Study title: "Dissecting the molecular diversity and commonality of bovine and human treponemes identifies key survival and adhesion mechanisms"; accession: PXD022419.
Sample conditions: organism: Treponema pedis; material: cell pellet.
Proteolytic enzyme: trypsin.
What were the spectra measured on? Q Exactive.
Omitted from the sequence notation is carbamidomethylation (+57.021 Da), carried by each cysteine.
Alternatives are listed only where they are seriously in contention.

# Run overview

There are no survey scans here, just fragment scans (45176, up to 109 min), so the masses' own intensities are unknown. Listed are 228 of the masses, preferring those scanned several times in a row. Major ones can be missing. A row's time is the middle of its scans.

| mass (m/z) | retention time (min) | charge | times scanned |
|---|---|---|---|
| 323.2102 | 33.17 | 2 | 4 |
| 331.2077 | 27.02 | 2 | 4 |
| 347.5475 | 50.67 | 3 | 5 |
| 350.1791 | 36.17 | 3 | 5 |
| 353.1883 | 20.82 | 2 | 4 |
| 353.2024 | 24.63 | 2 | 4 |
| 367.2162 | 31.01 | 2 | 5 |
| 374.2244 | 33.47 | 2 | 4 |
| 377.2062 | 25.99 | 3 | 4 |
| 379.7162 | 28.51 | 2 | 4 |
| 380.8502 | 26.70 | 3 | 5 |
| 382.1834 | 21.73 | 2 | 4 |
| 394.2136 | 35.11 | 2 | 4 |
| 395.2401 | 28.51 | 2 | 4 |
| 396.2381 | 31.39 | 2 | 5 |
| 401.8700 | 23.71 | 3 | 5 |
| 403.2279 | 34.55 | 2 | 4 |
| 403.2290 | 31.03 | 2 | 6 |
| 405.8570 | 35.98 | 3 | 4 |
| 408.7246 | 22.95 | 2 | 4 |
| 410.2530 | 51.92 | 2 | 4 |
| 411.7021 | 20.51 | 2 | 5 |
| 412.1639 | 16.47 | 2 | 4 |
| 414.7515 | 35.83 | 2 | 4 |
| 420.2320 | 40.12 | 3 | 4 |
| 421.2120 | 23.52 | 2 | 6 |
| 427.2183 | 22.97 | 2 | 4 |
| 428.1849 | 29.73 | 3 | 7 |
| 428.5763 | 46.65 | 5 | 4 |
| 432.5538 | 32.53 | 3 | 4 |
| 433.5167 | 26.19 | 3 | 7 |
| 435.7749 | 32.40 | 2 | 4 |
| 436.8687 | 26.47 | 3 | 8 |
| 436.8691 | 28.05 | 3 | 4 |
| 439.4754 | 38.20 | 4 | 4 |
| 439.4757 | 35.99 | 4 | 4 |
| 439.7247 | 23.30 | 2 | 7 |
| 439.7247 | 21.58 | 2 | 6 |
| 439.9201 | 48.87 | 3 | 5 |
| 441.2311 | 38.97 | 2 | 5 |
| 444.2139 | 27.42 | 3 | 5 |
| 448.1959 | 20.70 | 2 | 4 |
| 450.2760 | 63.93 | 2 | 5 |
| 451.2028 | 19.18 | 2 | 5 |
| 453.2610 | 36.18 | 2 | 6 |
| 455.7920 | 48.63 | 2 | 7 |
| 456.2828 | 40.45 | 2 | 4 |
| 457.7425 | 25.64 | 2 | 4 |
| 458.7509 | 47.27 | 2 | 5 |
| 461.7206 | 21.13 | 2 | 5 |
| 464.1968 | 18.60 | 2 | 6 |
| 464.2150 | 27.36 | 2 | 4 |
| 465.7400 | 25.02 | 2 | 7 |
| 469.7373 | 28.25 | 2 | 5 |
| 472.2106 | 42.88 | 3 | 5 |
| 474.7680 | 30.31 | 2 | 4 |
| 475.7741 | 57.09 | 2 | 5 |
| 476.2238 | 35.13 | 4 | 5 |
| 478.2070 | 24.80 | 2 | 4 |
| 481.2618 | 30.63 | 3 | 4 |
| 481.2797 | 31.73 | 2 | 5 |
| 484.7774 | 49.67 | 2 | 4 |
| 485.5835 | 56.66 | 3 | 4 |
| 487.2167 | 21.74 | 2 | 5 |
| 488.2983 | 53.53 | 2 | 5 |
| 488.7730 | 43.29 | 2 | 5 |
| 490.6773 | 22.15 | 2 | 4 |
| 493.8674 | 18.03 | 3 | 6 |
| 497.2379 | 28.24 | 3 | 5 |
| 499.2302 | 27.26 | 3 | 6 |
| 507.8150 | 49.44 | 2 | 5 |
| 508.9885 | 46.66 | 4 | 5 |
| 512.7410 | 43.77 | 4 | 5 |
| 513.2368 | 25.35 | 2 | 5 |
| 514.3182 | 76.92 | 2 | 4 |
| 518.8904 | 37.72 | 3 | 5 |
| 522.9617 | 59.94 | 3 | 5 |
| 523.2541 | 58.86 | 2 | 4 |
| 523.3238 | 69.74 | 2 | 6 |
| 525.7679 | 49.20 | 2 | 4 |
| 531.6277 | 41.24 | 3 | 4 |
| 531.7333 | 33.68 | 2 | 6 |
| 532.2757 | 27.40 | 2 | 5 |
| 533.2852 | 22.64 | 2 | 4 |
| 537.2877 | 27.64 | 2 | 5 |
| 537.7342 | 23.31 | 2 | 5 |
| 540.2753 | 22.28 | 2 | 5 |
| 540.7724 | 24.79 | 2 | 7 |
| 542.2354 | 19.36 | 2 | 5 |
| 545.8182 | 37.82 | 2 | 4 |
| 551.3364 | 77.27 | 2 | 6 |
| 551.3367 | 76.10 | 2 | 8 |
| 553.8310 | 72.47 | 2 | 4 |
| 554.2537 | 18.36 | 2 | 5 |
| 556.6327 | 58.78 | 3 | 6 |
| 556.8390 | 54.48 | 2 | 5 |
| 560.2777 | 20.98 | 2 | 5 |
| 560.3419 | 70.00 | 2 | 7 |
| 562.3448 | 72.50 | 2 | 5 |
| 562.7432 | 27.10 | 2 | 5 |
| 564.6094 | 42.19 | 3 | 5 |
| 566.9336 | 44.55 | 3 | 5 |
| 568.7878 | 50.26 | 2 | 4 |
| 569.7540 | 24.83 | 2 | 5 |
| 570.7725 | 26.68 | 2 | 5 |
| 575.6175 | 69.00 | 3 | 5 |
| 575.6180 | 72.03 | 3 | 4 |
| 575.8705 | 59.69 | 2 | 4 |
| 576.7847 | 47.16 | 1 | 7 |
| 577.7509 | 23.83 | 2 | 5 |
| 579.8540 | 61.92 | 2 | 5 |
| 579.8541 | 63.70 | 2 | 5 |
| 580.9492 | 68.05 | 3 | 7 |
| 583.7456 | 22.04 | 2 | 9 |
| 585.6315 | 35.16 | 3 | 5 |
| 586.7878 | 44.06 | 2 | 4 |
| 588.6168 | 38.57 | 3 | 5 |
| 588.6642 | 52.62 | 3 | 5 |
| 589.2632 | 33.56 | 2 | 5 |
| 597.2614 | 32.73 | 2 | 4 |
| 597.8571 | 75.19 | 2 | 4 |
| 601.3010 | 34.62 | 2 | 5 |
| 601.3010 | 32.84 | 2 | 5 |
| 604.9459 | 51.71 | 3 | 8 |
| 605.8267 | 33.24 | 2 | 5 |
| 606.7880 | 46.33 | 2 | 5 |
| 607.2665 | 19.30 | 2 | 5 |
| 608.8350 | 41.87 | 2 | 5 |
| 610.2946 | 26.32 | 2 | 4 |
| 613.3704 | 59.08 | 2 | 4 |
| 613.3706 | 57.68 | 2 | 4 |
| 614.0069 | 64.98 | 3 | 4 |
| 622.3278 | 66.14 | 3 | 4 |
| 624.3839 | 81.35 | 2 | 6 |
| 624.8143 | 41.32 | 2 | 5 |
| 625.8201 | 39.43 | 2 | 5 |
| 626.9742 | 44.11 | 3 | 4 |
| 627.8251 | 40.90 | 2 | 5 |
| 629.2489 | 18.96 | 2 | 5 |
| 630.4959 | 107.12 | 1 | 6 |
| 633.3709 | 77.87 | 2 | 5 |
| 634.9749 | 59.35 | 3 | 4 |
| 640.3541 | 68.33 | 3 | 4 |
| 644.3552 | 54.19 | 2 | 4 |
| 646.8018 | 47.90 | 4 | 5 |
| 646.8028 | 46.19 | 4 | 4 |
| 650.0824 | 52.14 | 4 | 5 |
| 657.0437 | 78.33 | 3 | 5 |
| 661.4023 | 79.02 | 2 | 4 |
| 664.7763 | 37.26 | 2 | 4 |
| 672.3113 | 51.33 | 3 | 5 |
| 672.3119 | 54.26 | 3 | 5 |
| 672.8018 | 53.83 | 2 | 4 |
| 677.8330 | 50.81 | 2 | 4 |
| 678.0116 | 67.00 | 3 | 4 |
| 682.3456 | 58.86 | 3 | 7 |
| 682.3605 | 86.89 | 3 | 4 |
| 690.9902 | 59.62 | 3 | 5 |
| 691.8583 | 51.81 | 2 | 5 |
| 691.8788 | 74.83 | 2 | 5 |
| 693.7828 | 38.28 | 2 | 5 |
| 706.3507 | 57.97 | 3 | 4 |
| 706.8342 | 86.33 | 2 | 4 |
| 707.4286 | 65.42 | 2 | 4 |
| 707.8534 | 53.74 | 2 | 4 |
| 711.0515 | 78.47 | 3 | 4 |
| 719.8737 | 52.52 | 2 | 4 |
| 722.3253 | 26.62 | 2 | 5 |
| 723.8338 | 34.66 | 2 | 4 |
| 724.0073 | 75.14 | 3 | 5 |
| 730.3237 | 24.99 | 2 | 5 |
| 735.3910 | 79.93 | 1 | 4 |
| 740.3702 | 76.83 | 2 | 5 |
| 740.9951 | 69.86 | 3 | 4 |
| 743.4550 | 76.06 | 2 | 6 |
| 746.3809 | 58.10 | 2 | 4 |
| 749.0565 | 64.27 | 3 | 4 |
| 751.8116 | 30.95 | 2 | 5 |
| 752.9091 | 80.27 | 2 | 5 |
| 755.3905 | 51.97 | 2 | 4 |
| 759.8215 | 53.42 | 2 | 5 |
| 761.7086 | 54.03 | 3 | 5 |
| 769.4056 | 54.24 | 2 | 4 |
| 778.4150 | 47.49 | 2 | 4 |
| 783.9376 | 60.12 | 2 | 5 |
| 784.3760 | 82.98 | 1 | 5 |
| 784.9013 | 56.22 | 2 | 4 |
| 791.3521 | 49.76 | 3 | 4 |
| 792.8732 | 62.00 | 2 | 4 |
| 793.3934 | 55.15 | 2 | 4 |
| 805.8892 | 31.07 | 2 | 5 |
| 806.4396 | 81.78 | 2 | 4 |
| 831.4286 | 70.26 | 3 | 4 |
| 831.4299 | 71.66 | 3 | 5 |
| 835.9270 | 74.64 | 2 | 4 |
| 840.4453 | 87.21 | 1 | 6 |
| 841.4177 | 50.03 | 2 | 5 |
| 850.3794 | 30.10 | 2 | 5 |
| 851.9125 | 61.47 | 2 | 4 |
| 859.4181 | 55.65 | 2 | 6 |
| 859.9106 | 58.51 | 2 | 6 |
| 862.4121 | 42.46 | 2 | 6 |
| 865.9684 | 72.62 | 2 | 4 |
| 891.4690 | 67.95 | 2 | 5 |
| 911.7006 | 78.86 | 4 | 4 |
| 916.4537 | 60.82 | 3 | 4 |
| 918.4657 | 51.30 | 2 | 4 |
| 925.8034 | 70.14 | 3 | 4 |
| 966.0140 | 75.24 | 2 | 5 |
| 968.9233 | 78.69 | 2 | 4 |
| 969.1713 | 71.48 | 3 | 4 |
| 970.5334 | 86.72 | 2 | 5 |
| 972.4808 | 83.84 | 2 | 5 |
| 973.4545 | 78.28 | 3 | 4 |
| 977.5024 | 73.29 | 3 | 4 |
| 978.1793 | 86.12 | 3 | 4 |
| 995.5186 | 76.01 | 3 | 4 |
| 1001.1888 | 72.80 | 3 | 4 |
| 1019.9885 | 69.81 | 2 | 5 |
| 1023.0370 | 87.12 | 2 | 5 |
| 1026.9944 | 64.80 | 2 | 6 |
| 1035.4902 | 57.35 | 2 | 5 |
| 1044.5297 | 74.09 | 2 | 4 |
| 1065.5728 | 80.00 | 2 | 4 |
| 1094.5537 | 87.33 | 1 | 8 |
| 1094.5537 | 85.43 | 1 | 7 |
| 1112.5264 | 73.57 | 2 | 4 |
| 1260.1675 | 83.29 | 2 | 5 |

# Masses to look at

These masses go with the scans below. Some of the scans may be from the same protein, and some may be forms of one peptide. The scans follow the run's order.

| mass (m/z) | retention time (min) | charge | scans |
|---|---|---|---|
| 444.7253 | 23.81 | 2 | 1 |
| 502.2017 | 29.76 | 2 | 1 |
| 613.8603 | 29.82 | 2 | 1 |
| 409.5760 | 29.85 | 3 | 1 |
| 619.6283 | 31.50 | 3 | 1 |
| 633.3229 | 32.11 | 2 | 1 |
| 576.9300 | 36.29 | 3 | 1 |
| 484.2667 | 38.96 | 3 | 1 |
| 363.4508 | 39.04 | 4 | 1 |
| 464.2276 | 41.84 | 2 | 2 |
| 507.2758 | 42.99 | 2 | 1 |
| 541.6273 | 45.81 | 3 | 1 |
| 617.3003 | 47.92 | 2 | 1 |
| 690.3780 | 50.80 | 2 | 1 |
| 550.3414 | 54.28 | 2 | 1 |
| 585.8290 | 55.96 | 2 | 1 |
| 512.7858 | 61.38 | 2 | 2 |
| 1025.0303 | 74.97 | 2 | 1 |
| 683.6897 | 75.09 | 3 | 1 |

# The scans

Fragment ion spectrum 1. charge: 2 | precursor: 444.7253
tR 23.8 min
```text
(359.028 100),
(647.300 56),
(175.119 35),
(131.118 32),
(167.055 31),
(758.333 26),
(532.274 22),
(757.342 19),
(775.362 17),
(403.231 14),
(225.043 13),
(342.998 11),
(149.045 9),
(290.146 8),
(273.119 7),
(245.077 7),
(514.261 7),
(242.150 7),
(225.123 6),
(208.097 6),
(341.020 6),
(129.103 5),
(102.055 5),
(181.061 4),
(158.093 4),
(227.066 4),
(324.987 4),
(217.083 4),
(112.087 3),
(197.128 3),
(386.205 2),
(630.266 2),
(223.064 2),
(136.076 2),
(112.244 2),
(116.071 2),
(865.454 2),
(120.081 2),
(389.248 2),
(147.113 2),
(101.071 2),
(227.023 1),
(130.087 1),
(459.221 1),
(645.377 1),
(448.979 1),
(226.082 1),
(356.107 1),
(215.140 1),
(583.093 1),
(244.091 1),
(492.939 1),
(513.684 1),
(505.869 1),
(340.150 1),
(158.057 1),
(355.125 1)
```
Peptide: LQDELDR
Estimated probability: 0.99
Protein: Transcription elongation factor GreA (greA, S5ZYJ4, Treponema pedis)
Ion assignments: 647.300 = y(5), 175.119 = y(1), 758.333 = y(6)-NH3, 532.274 = y(4), 775.362 = y(6), 403.231 = y(3), 290.146 = y(2), 273.119 = y(2)-NH3, 245.077 = DE internal, 514.261 = y(4)-H2O, 242.150 = b(2), 225.123 = b(2)-NH3, 102.055 = immonium E, 158.093 = y(1)-NH3, 227.066 = DE-H2O internal, 217.083 = DE-CO internal, 112.087 = immonium R-NH3, 386.205 = y(3)-NH3, 101.071 = immonium Q, 244.091 = QD internal, 340.150 = b(3)-NH3

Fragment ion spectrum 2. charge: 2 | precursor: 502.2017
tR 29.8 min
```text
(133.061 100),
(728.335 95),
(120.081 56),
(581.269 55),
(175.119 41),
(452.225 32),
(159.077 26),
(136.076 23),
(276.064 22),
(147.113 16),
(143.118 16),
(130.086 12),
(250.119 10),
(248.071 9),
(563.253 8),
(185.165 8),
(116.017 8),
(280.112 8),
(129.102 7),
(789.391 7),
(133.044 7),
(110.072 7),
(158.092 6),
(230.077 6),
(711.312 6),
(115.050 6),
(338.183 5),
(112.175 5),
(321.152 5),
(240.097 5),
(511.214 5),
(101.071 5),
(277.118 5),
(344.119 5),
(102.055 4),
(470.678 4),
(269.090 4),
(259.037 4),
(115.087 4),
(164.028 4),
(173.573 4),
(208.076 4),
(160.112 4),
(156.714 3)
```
Peptide: DCFENYR
Estimated probability: 0.99
Protein: Transcription elongation factor GreA (greA, S5ZYJ4, Treponema pedis)
Ion assignments: 728.335 = y(5), 120.081 = immonium F, 581.269 = y(4), 175.119 = y(1), 452.225 = y(3), 136.076 = immonium Y, 276.064 = b(2), 248.071 = a(2), 563.253 = y(4)-H2O, 133.044 = immonium C(cam), 158.092 = y(1)-NH3, 711.312 = y(5)-NH3, 338.183 = y(2), 321.152 = y(2)-NH3, 277.118 = FE internal, 102.055 = immonium E

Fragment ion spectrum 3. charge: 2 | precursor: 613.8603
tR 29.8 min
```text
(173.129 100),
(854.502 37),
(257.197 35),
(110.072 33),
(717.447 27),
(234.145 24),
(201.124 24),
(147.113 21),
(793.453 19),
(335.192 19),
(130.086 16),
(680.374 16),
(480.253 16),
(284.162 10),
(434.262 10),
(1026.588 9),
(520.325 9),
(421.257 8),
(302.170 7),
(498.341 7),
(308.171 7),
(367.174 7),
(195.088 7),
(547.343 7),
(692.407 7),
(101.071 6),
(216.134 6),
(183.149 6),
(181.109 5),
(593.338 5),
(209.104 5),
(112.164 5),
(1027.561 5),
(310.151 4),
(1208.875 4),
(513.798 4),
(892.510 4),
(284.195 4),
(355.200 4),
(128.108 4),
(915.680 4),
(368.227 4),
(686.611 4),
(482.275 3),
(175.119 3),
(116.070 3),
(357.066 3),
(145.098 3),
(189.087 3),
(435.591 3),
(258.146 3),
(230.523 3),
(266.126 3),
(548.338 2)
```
Peptide: TVTAHGLIVTSK
Estimated probability: 0.99
Protein: Transcription elongation factor GreA (greA, S5ZYJ4, Treponema pedis)
Ion assignments: 173.129 = a(2), 854.502 = y(8), 110.072 = immonium H, 717.447 = y(7), 234.145 = y(2), 201.124 = b(2), 147.113 = y(1), 793.453 = b(8), 335.192 = y(3), 130.086 = y(1)-NH3, 680.374 = b(7), 284.162 = b(3)-H2O, 434.262 = y(4), 1026.588 = y(10), 421.257 = HGLI internal, 302.170 = b(3), 308.171 = HGL internal, 367.174 = TAHG internal, 195.088 = HG internal, 547.343 = y(5), 216.134 = y(2)-H2O, 181.109 = AH-CO internal, 209.104 = AH internal, 310.151 = TAH internal, 513.798 = y(10)++, 892.510 = b(9), 284.195 = GLI internal, 355.200 = b(4)-H2O, 189.087 = TS internal, 266.126 = AHG internal

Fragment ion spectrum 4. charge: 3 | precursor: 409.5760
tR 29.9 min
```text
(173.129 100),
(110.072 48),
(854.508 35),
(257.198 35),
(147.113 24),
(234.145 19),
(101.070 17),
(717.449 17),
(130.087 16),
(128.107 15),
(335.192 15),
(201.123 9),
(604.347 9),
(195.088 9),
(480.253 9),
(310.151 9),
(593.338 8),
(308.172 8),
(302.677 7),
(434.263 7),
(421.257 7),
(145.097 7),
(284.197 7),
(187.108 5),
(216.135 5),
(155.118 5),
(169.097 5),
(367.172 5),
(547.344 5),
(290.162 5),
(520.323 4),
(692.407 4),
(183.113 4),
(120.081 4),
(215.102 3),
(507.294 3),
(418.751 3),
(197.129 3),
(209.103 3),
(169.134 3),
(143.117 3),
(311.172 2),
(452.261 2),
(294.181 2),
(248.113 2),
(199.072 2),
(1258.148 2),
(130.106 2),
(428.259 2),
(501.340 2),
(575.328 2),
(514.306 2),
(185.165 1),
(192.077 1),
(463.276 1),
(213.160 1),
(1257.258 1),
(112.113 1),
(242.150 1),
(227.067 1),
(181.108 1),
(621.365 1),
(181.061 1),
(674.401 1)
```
The same neutral mass as scan 3, in a different charge state and at about the same time. The peaks in common include that scan's b(2), y(1), y(2), y(3), y(4), y(5), y(7) and y(8).
Peptide: TVTAHGLIVTSK
Estimated probability: 0.99
Protein: Transcription elongation factor GreA (greA, S5ZYJ4, Treponema pedis)
Ion assignments: 173.129 = a(2), 110.072 = immonium H, 854.508 = y(8), 147.113 = y(1), 234.145 = y(2), 717.449 = y(7), 130.087 = y(1)-NH3, 335.192 = y(3), 201.123 = b(2), 195.088 = HG internal, 310.151 = TAH internal, 308.172 = HGL internal, 434.263 = y(4), 421.257 = HGLI internal, 284.197 = GLI internal, 216.135 = y(2)-H2O, 367.172 = TAHG internal, 547.344 = y(5), 183.113 = b(2)-H2O, 418.751 = y(8)-H2O++, 209.103 = AH internal, 185.165 = IV-CO internal, 463.276 = y(9)++, 213.160 = IV internal, 181.108 = AH-CO internal

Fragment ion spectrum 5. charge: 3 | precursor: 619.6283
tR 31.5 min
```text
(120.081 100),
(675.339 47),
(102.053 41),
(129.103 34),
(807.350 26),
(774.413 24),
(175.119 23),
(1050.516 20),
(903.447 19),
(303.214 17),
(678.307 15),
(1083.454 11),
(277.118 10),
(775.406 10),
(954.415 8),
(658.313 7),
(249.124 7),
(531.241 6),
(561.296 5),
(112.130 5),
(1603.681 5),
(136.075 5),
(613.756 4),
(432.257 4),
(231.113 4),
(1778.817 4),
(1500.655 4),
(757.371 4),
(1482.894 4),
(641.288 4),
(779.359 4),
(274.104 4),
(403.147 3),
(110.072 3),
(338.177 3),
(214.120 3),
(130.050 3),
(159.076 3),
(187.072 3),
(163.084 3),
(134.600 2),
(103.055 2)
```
Peptide: KSGEEFEFEVNEEKR
Estimated probability: 0.99
Protein: Transcription elongation factor GreA (greA, S5ZYJ4, Treponema pedis)
Ion assignments: 120.081 = immonium F, 675.339 = y(5), 102.053 = immonium E, 807.350 = b(7), 774.413 = y(6), 175.119 = y(1), 1050.516 = y(8), 903.447 = y(7), 303.214 = y(2), 678.307 = b(6), 1083.454 = b(9), 277.118 = EF internal, 954.415 = b(8), 658.313 = y(5)-NH3, 249.124 = EF-CO internal, 531.241 = b(5), 561.296 = y(4), 432.257 = y(3), 757.371 = y(6)-NH3, 779.359 = a(7), 274.104 = SGE internal, 403.147 = SGEE internal, 338.177 = y(5)++, 214.120 = VN internal, 159.076 = GE-CO internal, 187.072 = GE internal, 103.055 = immonium E M+1

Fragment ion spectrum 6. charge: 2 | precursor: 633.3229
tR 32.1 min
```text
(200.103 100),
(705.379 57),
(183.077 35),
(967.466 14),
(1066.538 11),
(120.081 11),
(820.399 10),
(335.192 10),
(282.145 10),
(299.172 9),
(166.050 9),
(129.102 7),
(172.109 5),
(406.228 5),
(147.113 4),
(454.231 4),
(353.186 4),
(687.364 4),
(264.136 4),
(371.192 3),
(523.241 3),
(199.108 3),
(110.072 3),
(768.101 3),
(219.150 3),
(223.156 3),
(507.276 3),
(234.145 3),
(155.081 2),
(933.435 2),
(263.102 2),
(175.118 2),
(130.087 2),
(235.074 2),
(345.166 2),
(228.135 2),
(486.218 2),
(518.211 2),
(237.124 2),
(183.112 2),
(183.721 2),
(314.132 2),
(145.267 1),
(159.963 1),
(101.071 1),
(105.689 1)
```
Peptide: AQVFDPTTATSK
Estimated probability: 0.99
Protein: Transcription elongation factor GreA (greA, S5ZYJ4, Treponema pedis)
Ion assignments: 200.103 = b(2), 705.379 = y(7), 183.077 = b(2)-NH3, 967.466 = y(9), 1066.538 = y(10), 120.081 = immonium F, 820.399 = y(8), 335.192 = y(3), 282.145 = b(3)-NH3, 299.172 = b(3), 129.102 = y(1)-H2O, 172.109 = a(2), 406.228 = y(4), 147.113 = y(1), 353.186 = y(7)++, 687.364 = y(7)-H2O, 371.192 = PTTA internal, 199.108 = PT internal, 507.276 = y(5), 234.145 = y(2), 263.102 = FD internal, 130.087 = y(1)-NH3, 228.135 = QV internal, 314.132 = DPT internal, 101.071 = immonium Q

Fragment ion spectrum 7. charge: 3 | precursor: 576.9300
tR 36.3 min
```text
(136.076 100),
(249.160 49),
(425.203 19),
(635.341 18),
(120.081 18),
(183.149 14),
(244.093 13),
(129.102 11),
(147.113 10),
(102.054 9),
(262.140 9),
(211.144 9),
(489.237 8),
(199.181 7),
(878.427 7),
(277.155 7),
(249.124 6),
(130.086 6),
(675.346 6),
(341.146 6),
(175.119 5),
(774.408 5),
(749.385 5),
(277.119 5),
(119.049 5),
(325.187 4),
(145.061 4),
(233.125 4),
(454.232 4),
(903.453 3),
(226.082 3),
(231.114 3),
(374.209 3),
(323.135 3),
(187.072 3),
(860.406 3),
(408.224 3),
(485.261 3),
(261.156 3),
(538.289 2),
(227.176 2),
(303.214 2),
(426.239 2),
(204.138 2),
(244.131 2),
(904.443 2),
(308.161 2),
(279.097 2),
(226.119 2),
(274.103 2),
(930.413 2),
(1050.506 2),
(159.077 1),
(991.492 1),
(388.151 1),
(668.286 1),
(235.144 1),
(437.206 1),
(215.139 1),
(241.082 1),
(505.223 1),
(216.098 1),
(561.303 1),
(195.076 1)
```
Relative to scan 5, this peptide measures about 128.09 Da lighter. Recurring here: that scan's y(1), y(2), y(4), y(5), y(6), y(7) and y(8).
Peptide: SGEEFEFEVNEEKR
Estimated probability: 0.90
Protein: Transcription elongation factor GreA (greA, S5ZYJ4, Treponema pedis)
Ion assignments: 120.081 = immonium F, 102.054 = immonium E, 675.346 = y(5), 175.119 = y(1), 774.408 = y(6), 145.061 = b(2), 903.453 = y(7), 303.214 = y(2), 274.103 = b(3), 1050.506 = y(8), 561.303 = y(4)
Likely interfering peptide: YIENPIYDK (2+), giving 147.113 = y(1), 262.140 = y(2), 277.155 = b(2), 425.203 = y(3), 538.289 = y(4), 635.341 = y(5), 749.385 = y(6), 878.427 = y(7)

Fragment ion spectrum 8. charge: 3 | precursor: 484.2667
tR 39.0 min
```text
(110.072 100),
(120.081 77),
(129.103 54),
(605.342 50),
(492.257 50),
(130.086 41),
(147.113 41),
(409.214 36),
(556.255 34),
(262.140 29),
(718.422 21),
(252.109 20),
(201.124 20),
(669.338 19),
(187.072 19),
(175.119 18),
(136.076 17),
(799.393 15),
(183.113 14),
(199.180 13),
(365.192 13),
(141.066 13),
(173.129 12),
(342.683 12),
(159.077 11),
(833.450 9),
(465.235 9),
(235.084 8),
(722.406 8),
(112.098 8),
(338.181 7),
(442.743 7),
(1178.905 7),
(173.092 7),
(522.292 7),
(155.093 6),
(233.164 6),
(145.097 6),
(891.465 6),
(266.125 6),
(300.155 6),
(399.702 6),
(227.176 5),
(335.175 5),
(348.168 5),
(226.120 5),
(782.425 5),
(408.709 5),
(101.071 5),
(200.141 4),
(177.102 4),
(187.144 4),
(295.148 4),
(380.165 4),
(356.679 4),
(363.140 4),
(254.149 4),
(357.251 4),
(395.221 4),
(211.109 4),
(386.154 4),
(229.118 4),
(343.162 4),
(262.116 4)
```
Peptide: INHQVHSILFDK
Estimated probability: 0.99
Protein: Transcription elongation factor GreA (greA, S5ZYJ4, Treponema pedis)
Ion assignments: 110.072 = immonium H, 120.081 = immonium F, 129.103 = y(1)-H2O, 130.086 = y(1)-NH3, 147.113 = y(1), 262.140 = y(2), 252.109 = NH internal, 201.124 = SI internal, 183.113 = SI-H2O internal, 199.180 = IL-CO internal, 365.192 = b(3), 173.129 = SI-CO internal, 722.406 = y(6), 522.292 = y(4), 266.125 = HQ internal, 399.702 = b(7)-H2O++, 227.176 = IL internal, 348.168 = b(3)-NH3, 408.709 = b(7)++, 101.071 = immonium Q, 200.141 = a(2), 380.165 = NHQ internal, 356.679 = b(6)-NH3++, 211.109 = b(2)-NH3
Likely interfering peptide: ADLLM(ox)AYR (2+), giving 175.119 = y(1), 187.072 = b(2), 300.155 = b(3), 338.181 = y(2), 556.255 = y(4), 669.338 = y(5), 782.425 = y(6)

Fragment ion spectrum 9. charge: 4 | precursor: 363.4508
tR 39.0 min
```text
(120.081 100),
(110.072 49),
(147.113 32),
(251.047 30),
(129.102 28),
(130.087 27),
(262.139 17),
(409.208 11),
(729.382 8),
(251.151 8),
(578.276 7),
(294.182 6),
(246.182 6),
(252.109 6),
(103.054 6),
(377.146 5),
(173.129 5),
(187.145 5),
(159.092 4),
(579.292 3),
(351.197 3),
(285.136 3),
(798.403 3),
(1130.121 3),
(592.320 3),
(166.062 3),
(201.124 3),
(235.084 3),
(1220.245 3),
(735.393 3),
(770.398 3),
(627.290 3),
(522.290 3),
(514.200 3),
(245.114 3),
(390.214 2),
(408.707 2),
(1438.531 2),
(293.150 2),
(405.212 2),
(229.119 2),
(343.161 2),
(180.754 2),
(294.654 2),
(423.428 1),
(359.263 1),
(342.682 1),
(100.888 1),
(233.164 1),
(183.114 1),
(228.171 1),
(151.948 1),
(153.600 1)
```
Same neutral mass as scan 8, in a different charge state and at about the same time. Shared peaks include scan 8's b(7)++, y(1), y(2) and y(4).
Peptide: INHQVHSILFDK
Estimated probability: 0.99
Protein: Transcription elongation factor GreA (greA, S5ZYJ4, Treponema pedis)
Ion assignments: 120.081 = immonium F, 110.072 = immonium H, 147.113 = y(1), 129.102 = y(1)-H2O, 130.087 = y(1)-NH3, 262.139 = y(2), 409.208 = y(3), 729.382 = b(6), 252.109 = NH internal, 173.129 = SI-CO internal, 798.403 = b(7)-H2O, 592.320 = b(5), 201.124 = SI internal, 522.290 = y(4), 245.114 = y(2)-NH3, 408.707 = b(7)++, 183.114 = SI-H2O internal

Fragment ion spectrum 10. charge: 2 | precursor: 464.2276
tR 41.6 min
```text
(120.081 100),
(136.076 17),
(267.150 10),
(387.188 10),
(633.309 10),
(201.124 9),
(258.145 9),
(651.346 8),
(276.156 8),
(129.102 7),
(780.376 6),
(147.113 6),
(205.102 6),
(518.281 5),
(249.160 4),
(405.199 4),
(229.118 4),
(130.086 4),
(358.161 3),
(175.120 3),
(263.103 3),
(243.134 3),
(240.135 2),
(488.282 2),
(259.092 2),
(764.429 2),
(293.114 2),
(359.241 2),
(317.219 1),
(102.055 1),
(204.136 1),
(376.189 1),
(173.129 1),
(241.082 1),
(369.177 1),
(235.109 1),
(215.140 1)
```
Peptide: FFDIEEK
Estimated probability: 0.99
Protein: Transcription elongation factor GreA (greA, S5ZYJ4, Treponema pedis)
Ion assignments: 120.081 = immonium F, 267.150 = a(2), 387.188 = y(3)-H2O, 633.309 = y(5), 201.124 = DI-CO internal, 258.145 = y(2)-H2O, 276.156 = y(2), 129.102 = y(1)-H2O, 780.376 = y(6), 147.113 = y(1), 518.281 = y(4), 405.199 = y(3), 229.118 = DI internal, 130.086 = y(1)-NH3, 358.161 = DIE internal, 263.103 = FD internal, 243.134 = IE internal, 259.092 = EE internal, 102.055 = immonium E, 376.189 = FDI internal, 241.082 = EE-H2O internal, 235.109 = FD-CO internal, 215.140 = IE-CO internal
Likely interfering peptide: YLYEIAR (2+), giving 175.120 = y(1), 359.241 = y(3), 488.282 = y(4), 651.346 = y(5), 764.429 = y(6)

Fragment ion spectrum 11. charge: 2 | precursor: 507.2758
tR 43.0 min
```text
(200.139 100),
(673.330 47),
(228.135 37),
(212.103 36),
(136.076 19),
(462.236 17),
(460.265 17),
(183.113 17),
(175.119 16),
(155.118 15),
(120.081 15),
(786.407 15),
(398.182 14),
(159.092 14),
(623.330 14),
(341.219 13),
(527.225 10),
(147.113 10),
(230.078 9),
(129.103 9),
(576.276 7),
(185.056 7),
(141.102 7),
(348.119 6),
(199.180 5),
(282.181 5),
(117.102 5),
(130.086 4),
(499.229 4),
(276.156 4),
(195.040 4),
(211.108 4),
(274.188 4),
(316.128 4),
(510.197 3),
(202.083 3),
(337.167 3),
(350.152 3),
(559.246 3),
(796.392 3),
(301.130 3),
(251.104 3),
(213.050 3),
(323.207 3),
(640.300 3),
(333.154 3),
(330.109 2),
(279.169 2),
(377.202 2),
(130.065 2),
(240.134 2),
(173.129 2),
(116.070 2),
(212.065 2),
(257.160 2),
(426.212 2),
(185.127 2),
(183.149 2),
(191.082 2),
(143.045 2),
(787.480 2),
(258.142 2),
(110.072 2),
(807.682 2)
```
Peptide: NLIPNWEK
Estimated probability: 0.99
Protein: Transcription elongation factor GreA (greA, S5ZYJ4, Treponema pedis)
Ion assignments: 200.139 = a(2), 673.330 = y(5), 228.135 = b(2), 212.103 = PN internal, 462.236 = y(3), 786.407 = y(6), 398.182 = PNW internal, 159.092 = immonium W, 341.219 = b(3), 527.225 = PNWE internal, 147.113 = y(1), 129.103 = y(1)-H2O, 576.276 = y(4), 130.086 = y(1)-NH3, 276.156 = y(2), 211.108 = b(2)-NH3, 316.128 = WE internal, 337.167 = y(5)++, 559.246 = y(4)-NH3, 301.130 = NW internal, 323.207 = b(3)-H2O, 258.142 = y(2)-H2O

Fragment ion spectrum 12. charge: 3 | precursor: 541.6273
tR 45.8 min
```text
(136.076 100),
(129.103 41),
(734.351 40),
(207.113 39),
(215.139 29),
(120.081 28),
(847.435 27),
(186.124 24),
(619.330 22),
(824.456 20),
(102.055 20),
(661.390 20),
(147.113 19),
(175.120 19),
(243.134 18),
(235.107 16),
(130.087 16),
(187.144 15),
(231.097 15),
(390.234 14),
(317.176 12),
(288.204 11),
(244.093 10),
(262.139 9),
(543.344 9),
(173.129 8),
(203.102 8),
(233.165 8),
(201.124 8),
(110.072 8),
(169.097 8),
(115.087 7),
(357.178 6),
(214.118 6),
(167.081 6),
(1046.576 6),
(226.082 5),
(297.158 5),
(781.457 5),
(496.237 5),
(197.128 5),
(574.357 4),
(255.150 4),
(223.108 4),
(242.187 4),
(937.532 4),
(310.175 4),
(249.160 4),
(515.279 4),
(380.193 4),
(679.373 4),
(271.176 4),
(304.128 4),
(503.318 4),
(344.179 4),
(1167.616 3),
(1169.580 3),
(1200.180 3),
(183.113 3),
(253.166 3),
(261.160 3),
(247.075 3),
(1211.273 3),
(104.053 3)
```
Peptide: IENVTELYSAIKDK
Estimated probability: 0.99
Protein: Transcription elongation factor GreA (greA, S5ZYJ4, Treponema pedis)
Ion assignments: 136.076 = immonium Y, 129.103 = y(1)-H2O, 215.139 = a(2), 824.456 = y(7), 102.055 = immonium E, 661.390 = y(6), 147.113 = y(1), 243.134 = b(2), 130.087 = y(1)-NH3, 390.234 = y(3), 262.139 = y(2), 357.178 = b(3), 574.357 = y(5), 937.532 = y(8), 503.318 = y(4), 344.179 = TEL internal, 1167.616 = y(10)

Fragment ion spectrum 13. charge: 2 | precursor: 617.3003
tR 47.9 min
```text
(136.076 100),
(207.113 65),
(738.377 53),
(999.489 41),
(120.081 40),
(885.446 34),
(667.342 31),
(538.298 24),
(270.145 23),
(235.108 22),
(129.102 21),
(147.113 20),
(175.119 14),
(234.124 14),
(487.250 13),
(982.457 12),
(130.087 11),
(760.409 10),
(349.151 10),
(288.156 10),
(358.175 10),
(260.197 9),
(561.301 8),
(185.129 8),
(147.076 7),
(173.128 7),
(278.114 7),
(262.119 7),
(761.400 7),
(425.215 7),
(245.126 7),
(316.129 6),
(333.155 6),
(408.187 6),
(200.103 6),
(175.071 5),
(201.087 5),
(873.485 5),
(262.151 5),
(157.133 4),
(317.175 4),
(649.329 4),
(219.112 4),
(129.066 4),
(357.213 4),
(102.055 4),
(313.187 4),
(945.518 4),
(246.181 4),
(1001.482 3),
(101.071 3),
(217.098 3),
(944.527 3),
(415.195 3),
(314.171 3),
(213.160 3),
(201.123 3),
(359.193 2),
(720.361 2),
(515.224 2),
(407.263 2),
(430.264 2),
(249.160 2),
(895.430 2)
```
Peptide: AYNFAELYSR
Estimated probability: 0.99
Protein: Transcription elongation factor GreA (greA, S5ZYJ4, Treponema pedis)
Ion assignments: 136.076 = immonium Y, 207.113 = a(2), 738.377 = y(6), 999.489 = y(8), 120.081 = immonium F, 885.446 = y(7), 667.342 = y(5), 538.298 = y(4), 235.108 = b(2), 175.119 = y(1), 234.124 = NF-CO internal, 982.457 = y(8)-NH3, 349.151 = b(3), 278.114 = YN internal, 262.119 = NF internal, 425.215 = y(3), 245.126 = y(2)-NH3, 333.155 = NFA internal, 408.187 = y(3)-NH3, 201.087 = AE internal, 262.151 = y(2), 649.329 = y(5)-H2O, 219.112 = FA internal, 102.055 = immonium E, 217.098 = b(2)-H2O, 314.171 = AEL internal, 720.361 = y(6)-H2O
Likely interfering peptide: SSLAIAQWEVK (2+), giving 147.113 = y(1), 175.071 = b(2), 246.181 = y(2), 288.156 = b(3), 359.193 = b(4), 561.301 = y(4), 873.485 = y(7)

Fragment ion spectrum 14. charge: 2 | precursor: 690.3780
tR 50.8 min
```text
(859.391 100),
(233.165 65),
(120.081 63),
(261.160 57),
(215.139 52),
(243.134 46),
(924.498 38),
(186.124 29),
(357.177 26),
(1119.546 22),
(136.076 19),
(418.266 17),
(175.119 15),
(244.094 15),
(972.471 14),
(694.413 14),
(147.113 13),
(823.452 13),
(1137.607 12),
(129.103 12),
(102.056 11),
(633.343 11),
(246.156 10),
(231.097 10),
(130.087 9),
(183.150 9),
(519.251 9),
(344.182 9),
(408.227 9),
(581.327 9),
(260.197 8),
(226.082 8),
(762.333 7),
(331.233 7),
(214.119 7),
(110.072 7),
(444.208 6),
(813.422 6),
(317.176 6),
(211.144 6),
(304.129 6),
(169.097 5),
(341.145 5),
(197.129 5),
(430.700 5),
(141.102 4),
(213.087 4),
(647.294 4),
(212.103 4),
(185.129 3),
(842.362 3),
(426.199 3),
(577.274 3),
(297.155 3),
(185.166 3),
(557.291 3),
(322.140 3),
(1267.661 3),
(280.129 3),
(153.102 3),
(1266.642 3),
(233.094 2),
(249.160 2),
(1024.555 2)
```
Against scan 12, this peptide measures about 243.12 Da lighter. Recurring here: that scan's b(2), b(3) and y(1). Shifted by that mass: scan 12's y(4) to 260.197 (y(2) here), y(5) to 331.233 (y(3) here), y(6) to 418.266 (y(4) here), y(7) to 581.327 (y(5) here), y(8) to 694.413 (y(6) here).
Peptide: IENVTELYSAIK
Estimated probability: 0.99
Protein: Transcription elongation factor GreA (greA, S5ZYJ4, Treponema pedis)
Ion assignments: 215.139 = a(2), 243.134 = b(2), 924.498 = y(8), 357.177 = b(3), 136.076 = immonium Y, 418.266 = y(4), 694.413 = y(6), 147.113 = y(1), 823.452 = y(7), 1137.607 = y(10), 129.103 = y(1)-H2O, 102.056 = immonium E, 130.087 = y(1)-NH3, 344.182 = TEL internal, 581.327 = y(5), 260.197 = y(2), 331.233 = y(3), 444.208 = ENVT internal, 304.129 = YSA-H2O internal, 557.291 = b(5), 322.140 = YSA internal, 1266.642 = y(11)
Likely interfering peptide: FIFLPNESGEAR (2+), giving 175.119 = y(1), 246.156 = y(2), 261.160 = b(2), 408.227 = b(3), 519.251 = y(5), 762.333 = y(7), 859.391 = y(8), 972.471 = y(9), 1119.546 = y(10)

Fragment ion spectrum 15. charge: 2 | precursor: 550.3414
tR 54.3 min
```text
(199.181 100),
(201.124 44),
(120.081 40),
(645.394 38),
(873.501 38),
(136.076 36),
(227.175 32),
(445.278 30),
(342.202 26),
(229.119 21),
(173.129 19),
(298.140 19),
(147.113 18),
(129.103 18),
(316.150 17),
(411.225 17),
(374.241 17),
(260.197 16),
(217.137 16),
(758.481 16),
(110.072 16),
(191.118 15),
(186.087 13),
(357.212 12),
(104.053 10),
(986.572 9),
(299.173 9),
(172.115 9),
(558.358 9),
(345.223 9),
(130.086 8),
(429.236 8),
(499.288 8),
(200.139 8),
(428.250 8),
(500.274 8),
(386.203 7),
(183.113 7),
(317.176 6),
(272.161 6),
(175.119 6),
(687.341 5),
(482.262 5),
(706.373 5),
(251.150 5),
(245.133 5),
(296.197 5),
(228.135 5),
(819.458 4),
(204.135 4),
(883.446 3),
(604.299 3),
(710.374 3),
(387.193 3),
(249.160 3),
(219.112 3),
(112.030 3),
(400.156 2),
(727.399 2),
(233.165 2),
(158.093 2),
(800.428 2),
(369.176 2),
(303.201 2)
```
Peptide: ILDISIANLK
Estimated probability: 0.99
Protein: Transcription elongation factor GreA (greA, S5ZYJ4, Treponema pedis)
Ion assignments: 199.181 = a(2), 201.124 = IS internal, 645.394 = y(6), 873.501 = y(8), 227.175 = b(2), 445.278 = y(4), 342.202 = b(3), 229.119 = LD internal, 173.129 = IS-CO internal, 298.140 = DIS-H2O internal, 147.113 = y(1), 129.103 = y(1)-H2O, 316.150 = DIS internal, 374.241 = y(3), 260.197 = y(2), 758.481 = y(7), 186.087 = AN internal, 357.212 = y(3)-NH3, 299.173 = IAN internal, 558.358 = y(5), 130.086 = y(1)-NH3, 429.236 = LDIS internal, 200.139 = NL-CO internal, 428.250 = y(4)-NH3, 386.203 = SIAN internal, 183.113 = IS-H2O internal, 272.161 = SIA internal, 228.135 = NL internal, 158.093 = AN-CO internal

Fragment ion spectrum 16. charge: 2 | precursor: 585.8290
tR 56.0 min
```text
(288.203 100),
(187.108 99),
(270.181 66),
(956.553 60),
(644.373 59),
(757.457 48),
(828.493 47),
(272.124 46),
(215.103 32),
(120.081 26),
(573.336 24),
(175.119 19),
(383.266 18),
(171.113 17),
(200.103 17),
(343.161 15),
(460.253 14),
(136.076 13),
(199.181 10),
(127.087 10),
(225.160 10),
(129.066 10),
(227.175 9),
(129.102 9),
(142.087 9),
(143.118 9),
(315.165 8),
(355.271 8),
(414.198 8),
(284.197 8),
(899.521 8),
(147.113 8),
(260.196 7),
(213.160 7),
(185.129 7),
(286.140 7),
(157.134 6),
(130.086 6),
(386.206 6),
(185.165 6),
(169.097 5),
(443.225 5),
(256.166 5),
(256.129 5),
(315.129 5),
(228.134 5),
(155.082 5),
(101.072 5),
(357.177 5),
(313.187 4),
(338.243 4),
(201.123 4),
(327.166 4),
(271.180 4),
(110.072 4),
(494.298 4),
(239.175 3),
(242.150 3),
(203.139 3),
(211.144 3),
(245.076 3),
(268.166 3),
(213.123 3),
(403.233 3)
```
Peptide: DVGAALALGDLR
Estimated probability: 0.99
Protein: Transcription elongation factor GreA (greA, S5ZYJ4, Treponema pedis)
Ion assignments: 288.203 = y(2), 187.108 = a(2), 956.553 = y(10), 644.373 = y(6), 757.457 = y(7), 828.493 = y(8), 272.124 = b(3), 215.103 = b(2), 573.336 = y(5), 175.119 = y(1), 171.113 = LG internal, 200.103 = GAA internal, 343.161 = b(4), 460.253 = y(4), 129.066 = GA internal, 143.118 = LG-CO internal, 315.165 = a(4), 414.198 = b(5), 185.129 = AL internal, 286.140 = LGD internal, 157.134 = AL-CO internal, 386.206 = y(3)-NH3, 443.225 = y(4)-NH3, 256.166 = AAL internal, 228.134 = VGA internal, 101.072 = GA-CO internal, 357.177 = ALGD internal, 313.187 = GAAL internal, 271.180 = y(2)-NH3, 242.150 = ALG internal, 403.233 = y(3)

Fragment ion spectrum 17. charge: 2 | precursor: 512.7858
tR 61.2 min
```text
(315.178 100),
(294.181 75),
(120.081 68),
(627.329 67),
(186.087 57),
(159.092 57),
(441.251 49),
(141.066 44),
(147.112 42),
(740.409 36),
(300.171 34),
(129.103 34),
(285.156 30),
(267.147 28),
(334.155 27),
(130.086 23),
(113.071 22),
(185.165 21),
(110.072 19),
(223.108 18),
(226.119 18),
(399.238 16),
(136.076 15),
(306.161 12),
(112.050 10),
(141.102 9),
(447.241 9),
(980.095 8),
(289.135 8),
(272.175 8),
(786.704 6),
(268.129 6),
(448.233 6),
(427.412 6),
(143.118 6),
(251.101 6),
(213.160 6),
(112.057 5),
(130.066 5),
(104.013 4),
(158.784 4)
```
Peptide: NAVIWFFK
Estimated probability: 0.99
Protein: Transcription elongation factor GreA (greA, S5ZYJ4, Treponema pedis)
Ion assignments: 294.181 = y(2), 120.081 = immonium F, 627.329 = y(4), 186.087 = b(2), 159.092 = immonium W, 441.251 = y(3), 147.112 = y(1), 740.409 = y(5), 300.171 = IW internal, 129.103 = y(1)-H2O, 285.156 = b(3), 267.147 = b(3)-H2O, 334.155 = WF internal, 130.086 = y(1)-NH3, 185.165 = VI-CO internal, 399.238 = VIW internal, 306.161 = WF-CO internal, 447.241 = IWF internal, 272.175 = IW-CO internal, 268.129 = b(3)-NH3, 213.160 = VI internal

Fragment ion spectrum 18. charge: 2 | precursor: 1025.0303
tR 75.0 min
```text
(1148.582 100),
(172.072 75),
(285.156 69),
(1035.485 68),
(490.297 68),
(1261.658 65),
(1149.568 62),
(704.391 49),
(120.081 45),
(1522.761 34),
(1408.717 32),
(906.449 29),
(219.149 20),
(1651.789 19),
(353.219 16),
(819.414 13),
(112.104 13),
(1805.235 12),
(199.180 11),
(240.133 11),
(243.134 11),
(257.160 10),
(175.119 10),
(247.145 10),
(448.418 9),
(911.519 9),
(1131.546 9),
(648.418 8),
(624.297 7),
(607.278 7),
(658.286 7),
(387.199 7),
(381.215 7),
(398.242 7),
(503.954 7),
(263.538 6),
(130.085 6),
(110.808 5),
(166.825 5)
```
Peptide: GNLLENFILESDVDTITR
Estimated probability: 0.99
Protein: Transcription elongation factor GreA (greA, S5ZYJ4, Treponema pedis)
Ion assignments: 1148.582 = y(10), 172.072 = b(2), 285.156 = b(3), 1035.485 = y(9), 490.297 = y(4), 1261.658 = y(11), 704.391 = y(6), 120.081 = immonium F, 1522.761 = y(13), 1408.717 = y(12), 906.449 = y(8), 1651.789 = y(14), 819.414 = y(7), 243.134 = LE internal, 257.160 = a(3), 175.119 = y(1), 1131.546 = y(10)-NH3, 624.297 = b(6)-NH3, 381.215 = b(4)-NH3, 398.242 = b(4)

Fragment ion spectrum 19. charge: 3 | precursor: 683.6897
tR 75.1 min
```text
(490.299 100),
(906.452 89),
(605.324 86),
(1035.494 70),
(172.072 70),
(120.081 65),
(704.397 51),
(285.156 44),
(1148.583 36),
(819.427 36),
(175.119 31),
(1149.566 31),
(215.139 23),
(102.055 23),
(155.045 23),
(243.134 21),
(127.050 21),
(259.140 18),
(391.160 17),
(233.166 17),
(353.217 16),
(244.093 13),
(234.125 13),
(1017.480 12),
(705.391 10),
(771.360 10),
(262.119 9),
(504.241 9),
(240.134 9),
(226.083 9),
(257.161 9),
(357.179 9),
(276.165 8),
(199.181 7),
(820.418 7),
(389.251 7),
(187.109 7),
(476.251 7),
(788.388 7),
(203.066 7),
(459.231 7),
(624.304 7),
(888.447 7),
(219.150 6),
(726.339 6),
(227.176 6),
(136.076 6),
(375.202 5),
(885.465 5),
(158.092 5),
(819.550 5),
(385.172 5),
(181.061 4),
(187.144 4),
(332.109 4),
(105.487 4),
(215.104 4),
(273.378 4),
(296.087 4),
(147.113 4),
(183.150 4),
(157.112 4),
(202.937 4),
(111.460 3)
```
The same neutral mass as scan 18, in a different charge state and at about the same time. The peaks in common include scan 18's b(3), y(1), y(4), y(6), y(7), y(8), y(9) and y(10).
Peptide: GNLLENFILESDVDTITR
Estimated probability: 0.99
Protein: Transcription elongation factor GreA (greA, S5ZYJ4, Treponema pedis)
Ion assignments: 490.299 = y(4), 906.452 = y(8), 605.324 = y(5), 1035.494 = y(9), 172.072 = b(2), 120.081 = immonium F, 704.397 = y(6), 285.156 = b(3), 1148.583 = y(10), 819.427 = y(7), 175.119 = y(1), 215.139 = TI internal, 102.055 = immonium E, 155.045 = b(2)-NH3, 243.134 = LE internal, 259.140 = y(2)-NH3, 391.160 = ENF internal, 244.093 = EN internal, 234.125 = NF-CO internal, 1017.480 = y(9)-H2O, 771.360 = b(7)-NH3, 262.119 = NF internal, 226.083 = EN-H2O internal, 257.161 = a(3), 357.179 = LEN internal, 276.165 = y(2), 199.181 = LL-CO internal, 389.251 = y(3), 187.109 = DV-CO internal, 788.388 = b(7), 203.066 = SD internal, 624.304 = b(6)-NH3, 888.447 = y(8)-H2O, 227.176 = LL internal, 375.202 = NFI internal, 158.092 = y(1)-NH3, 187.144 = TI-CO internal, 332.109 = ESD internal, 215.104 = DV internal

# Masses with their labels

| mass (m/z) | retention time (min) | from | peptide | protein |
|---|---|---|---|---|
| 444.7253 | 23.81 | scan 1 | LQDELDR | greA |
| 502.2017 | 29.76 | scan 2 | DCFENYR | greA |
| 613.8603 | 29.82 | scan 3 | TVTAHGLIVTSK | greA |
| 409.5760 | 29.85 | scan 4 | TVTAHGLIVTSK | greA |
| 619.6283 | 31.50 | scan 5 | KSGEEFEFEVNEEKR | greA |
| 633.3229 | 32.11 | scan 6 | AQVFDPTTATSK | greA |
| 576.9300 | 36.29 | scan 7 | SGEEFEFEVNEEKR | greA |
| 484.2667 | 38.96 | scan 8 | INHQVHSILFDK | greA |
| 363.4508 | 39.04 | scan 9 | INHQVHSILFDK | greA |
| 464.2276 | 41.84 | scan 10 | FFDIEEK | greA |
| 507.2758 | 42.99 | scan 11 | NLIPNWEK | greA |
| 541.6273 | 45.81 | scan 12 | IENVTELYSAIKDK | greA |
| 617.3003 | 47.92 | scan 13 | AYNFAELYSR | greA |
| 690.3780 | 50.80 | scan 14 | IENVTELYSAIK | greA |
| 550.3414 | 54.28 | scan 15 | ILDISIANLK | greA |
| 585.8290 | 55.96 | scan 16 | DVGAALALGDLR | greA |
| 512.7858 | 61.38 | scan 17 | NAVIWFFK | greA |
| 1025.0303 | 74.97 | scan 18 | GNLLENFILESDVDTITR | greA |
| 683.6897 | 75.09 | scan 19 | GNLLENFILESDVDTITR | greA |

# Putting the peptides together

- Scans 1, 2, 3, 4, 5, 6, 7, 8, 9, 10, 11, 12, 13, 14, 15, 16, 17, 18 and 19: 16 peptides of Transcription elongation factor GreA (greA, S5ZYJ4, Treponema pedis). These scans cover residues 518-541, 559-566, 599-605, 609-616, 661-690, 722-740, 763-774, 796-814, 864-878 and 882-891 of its 891 residues.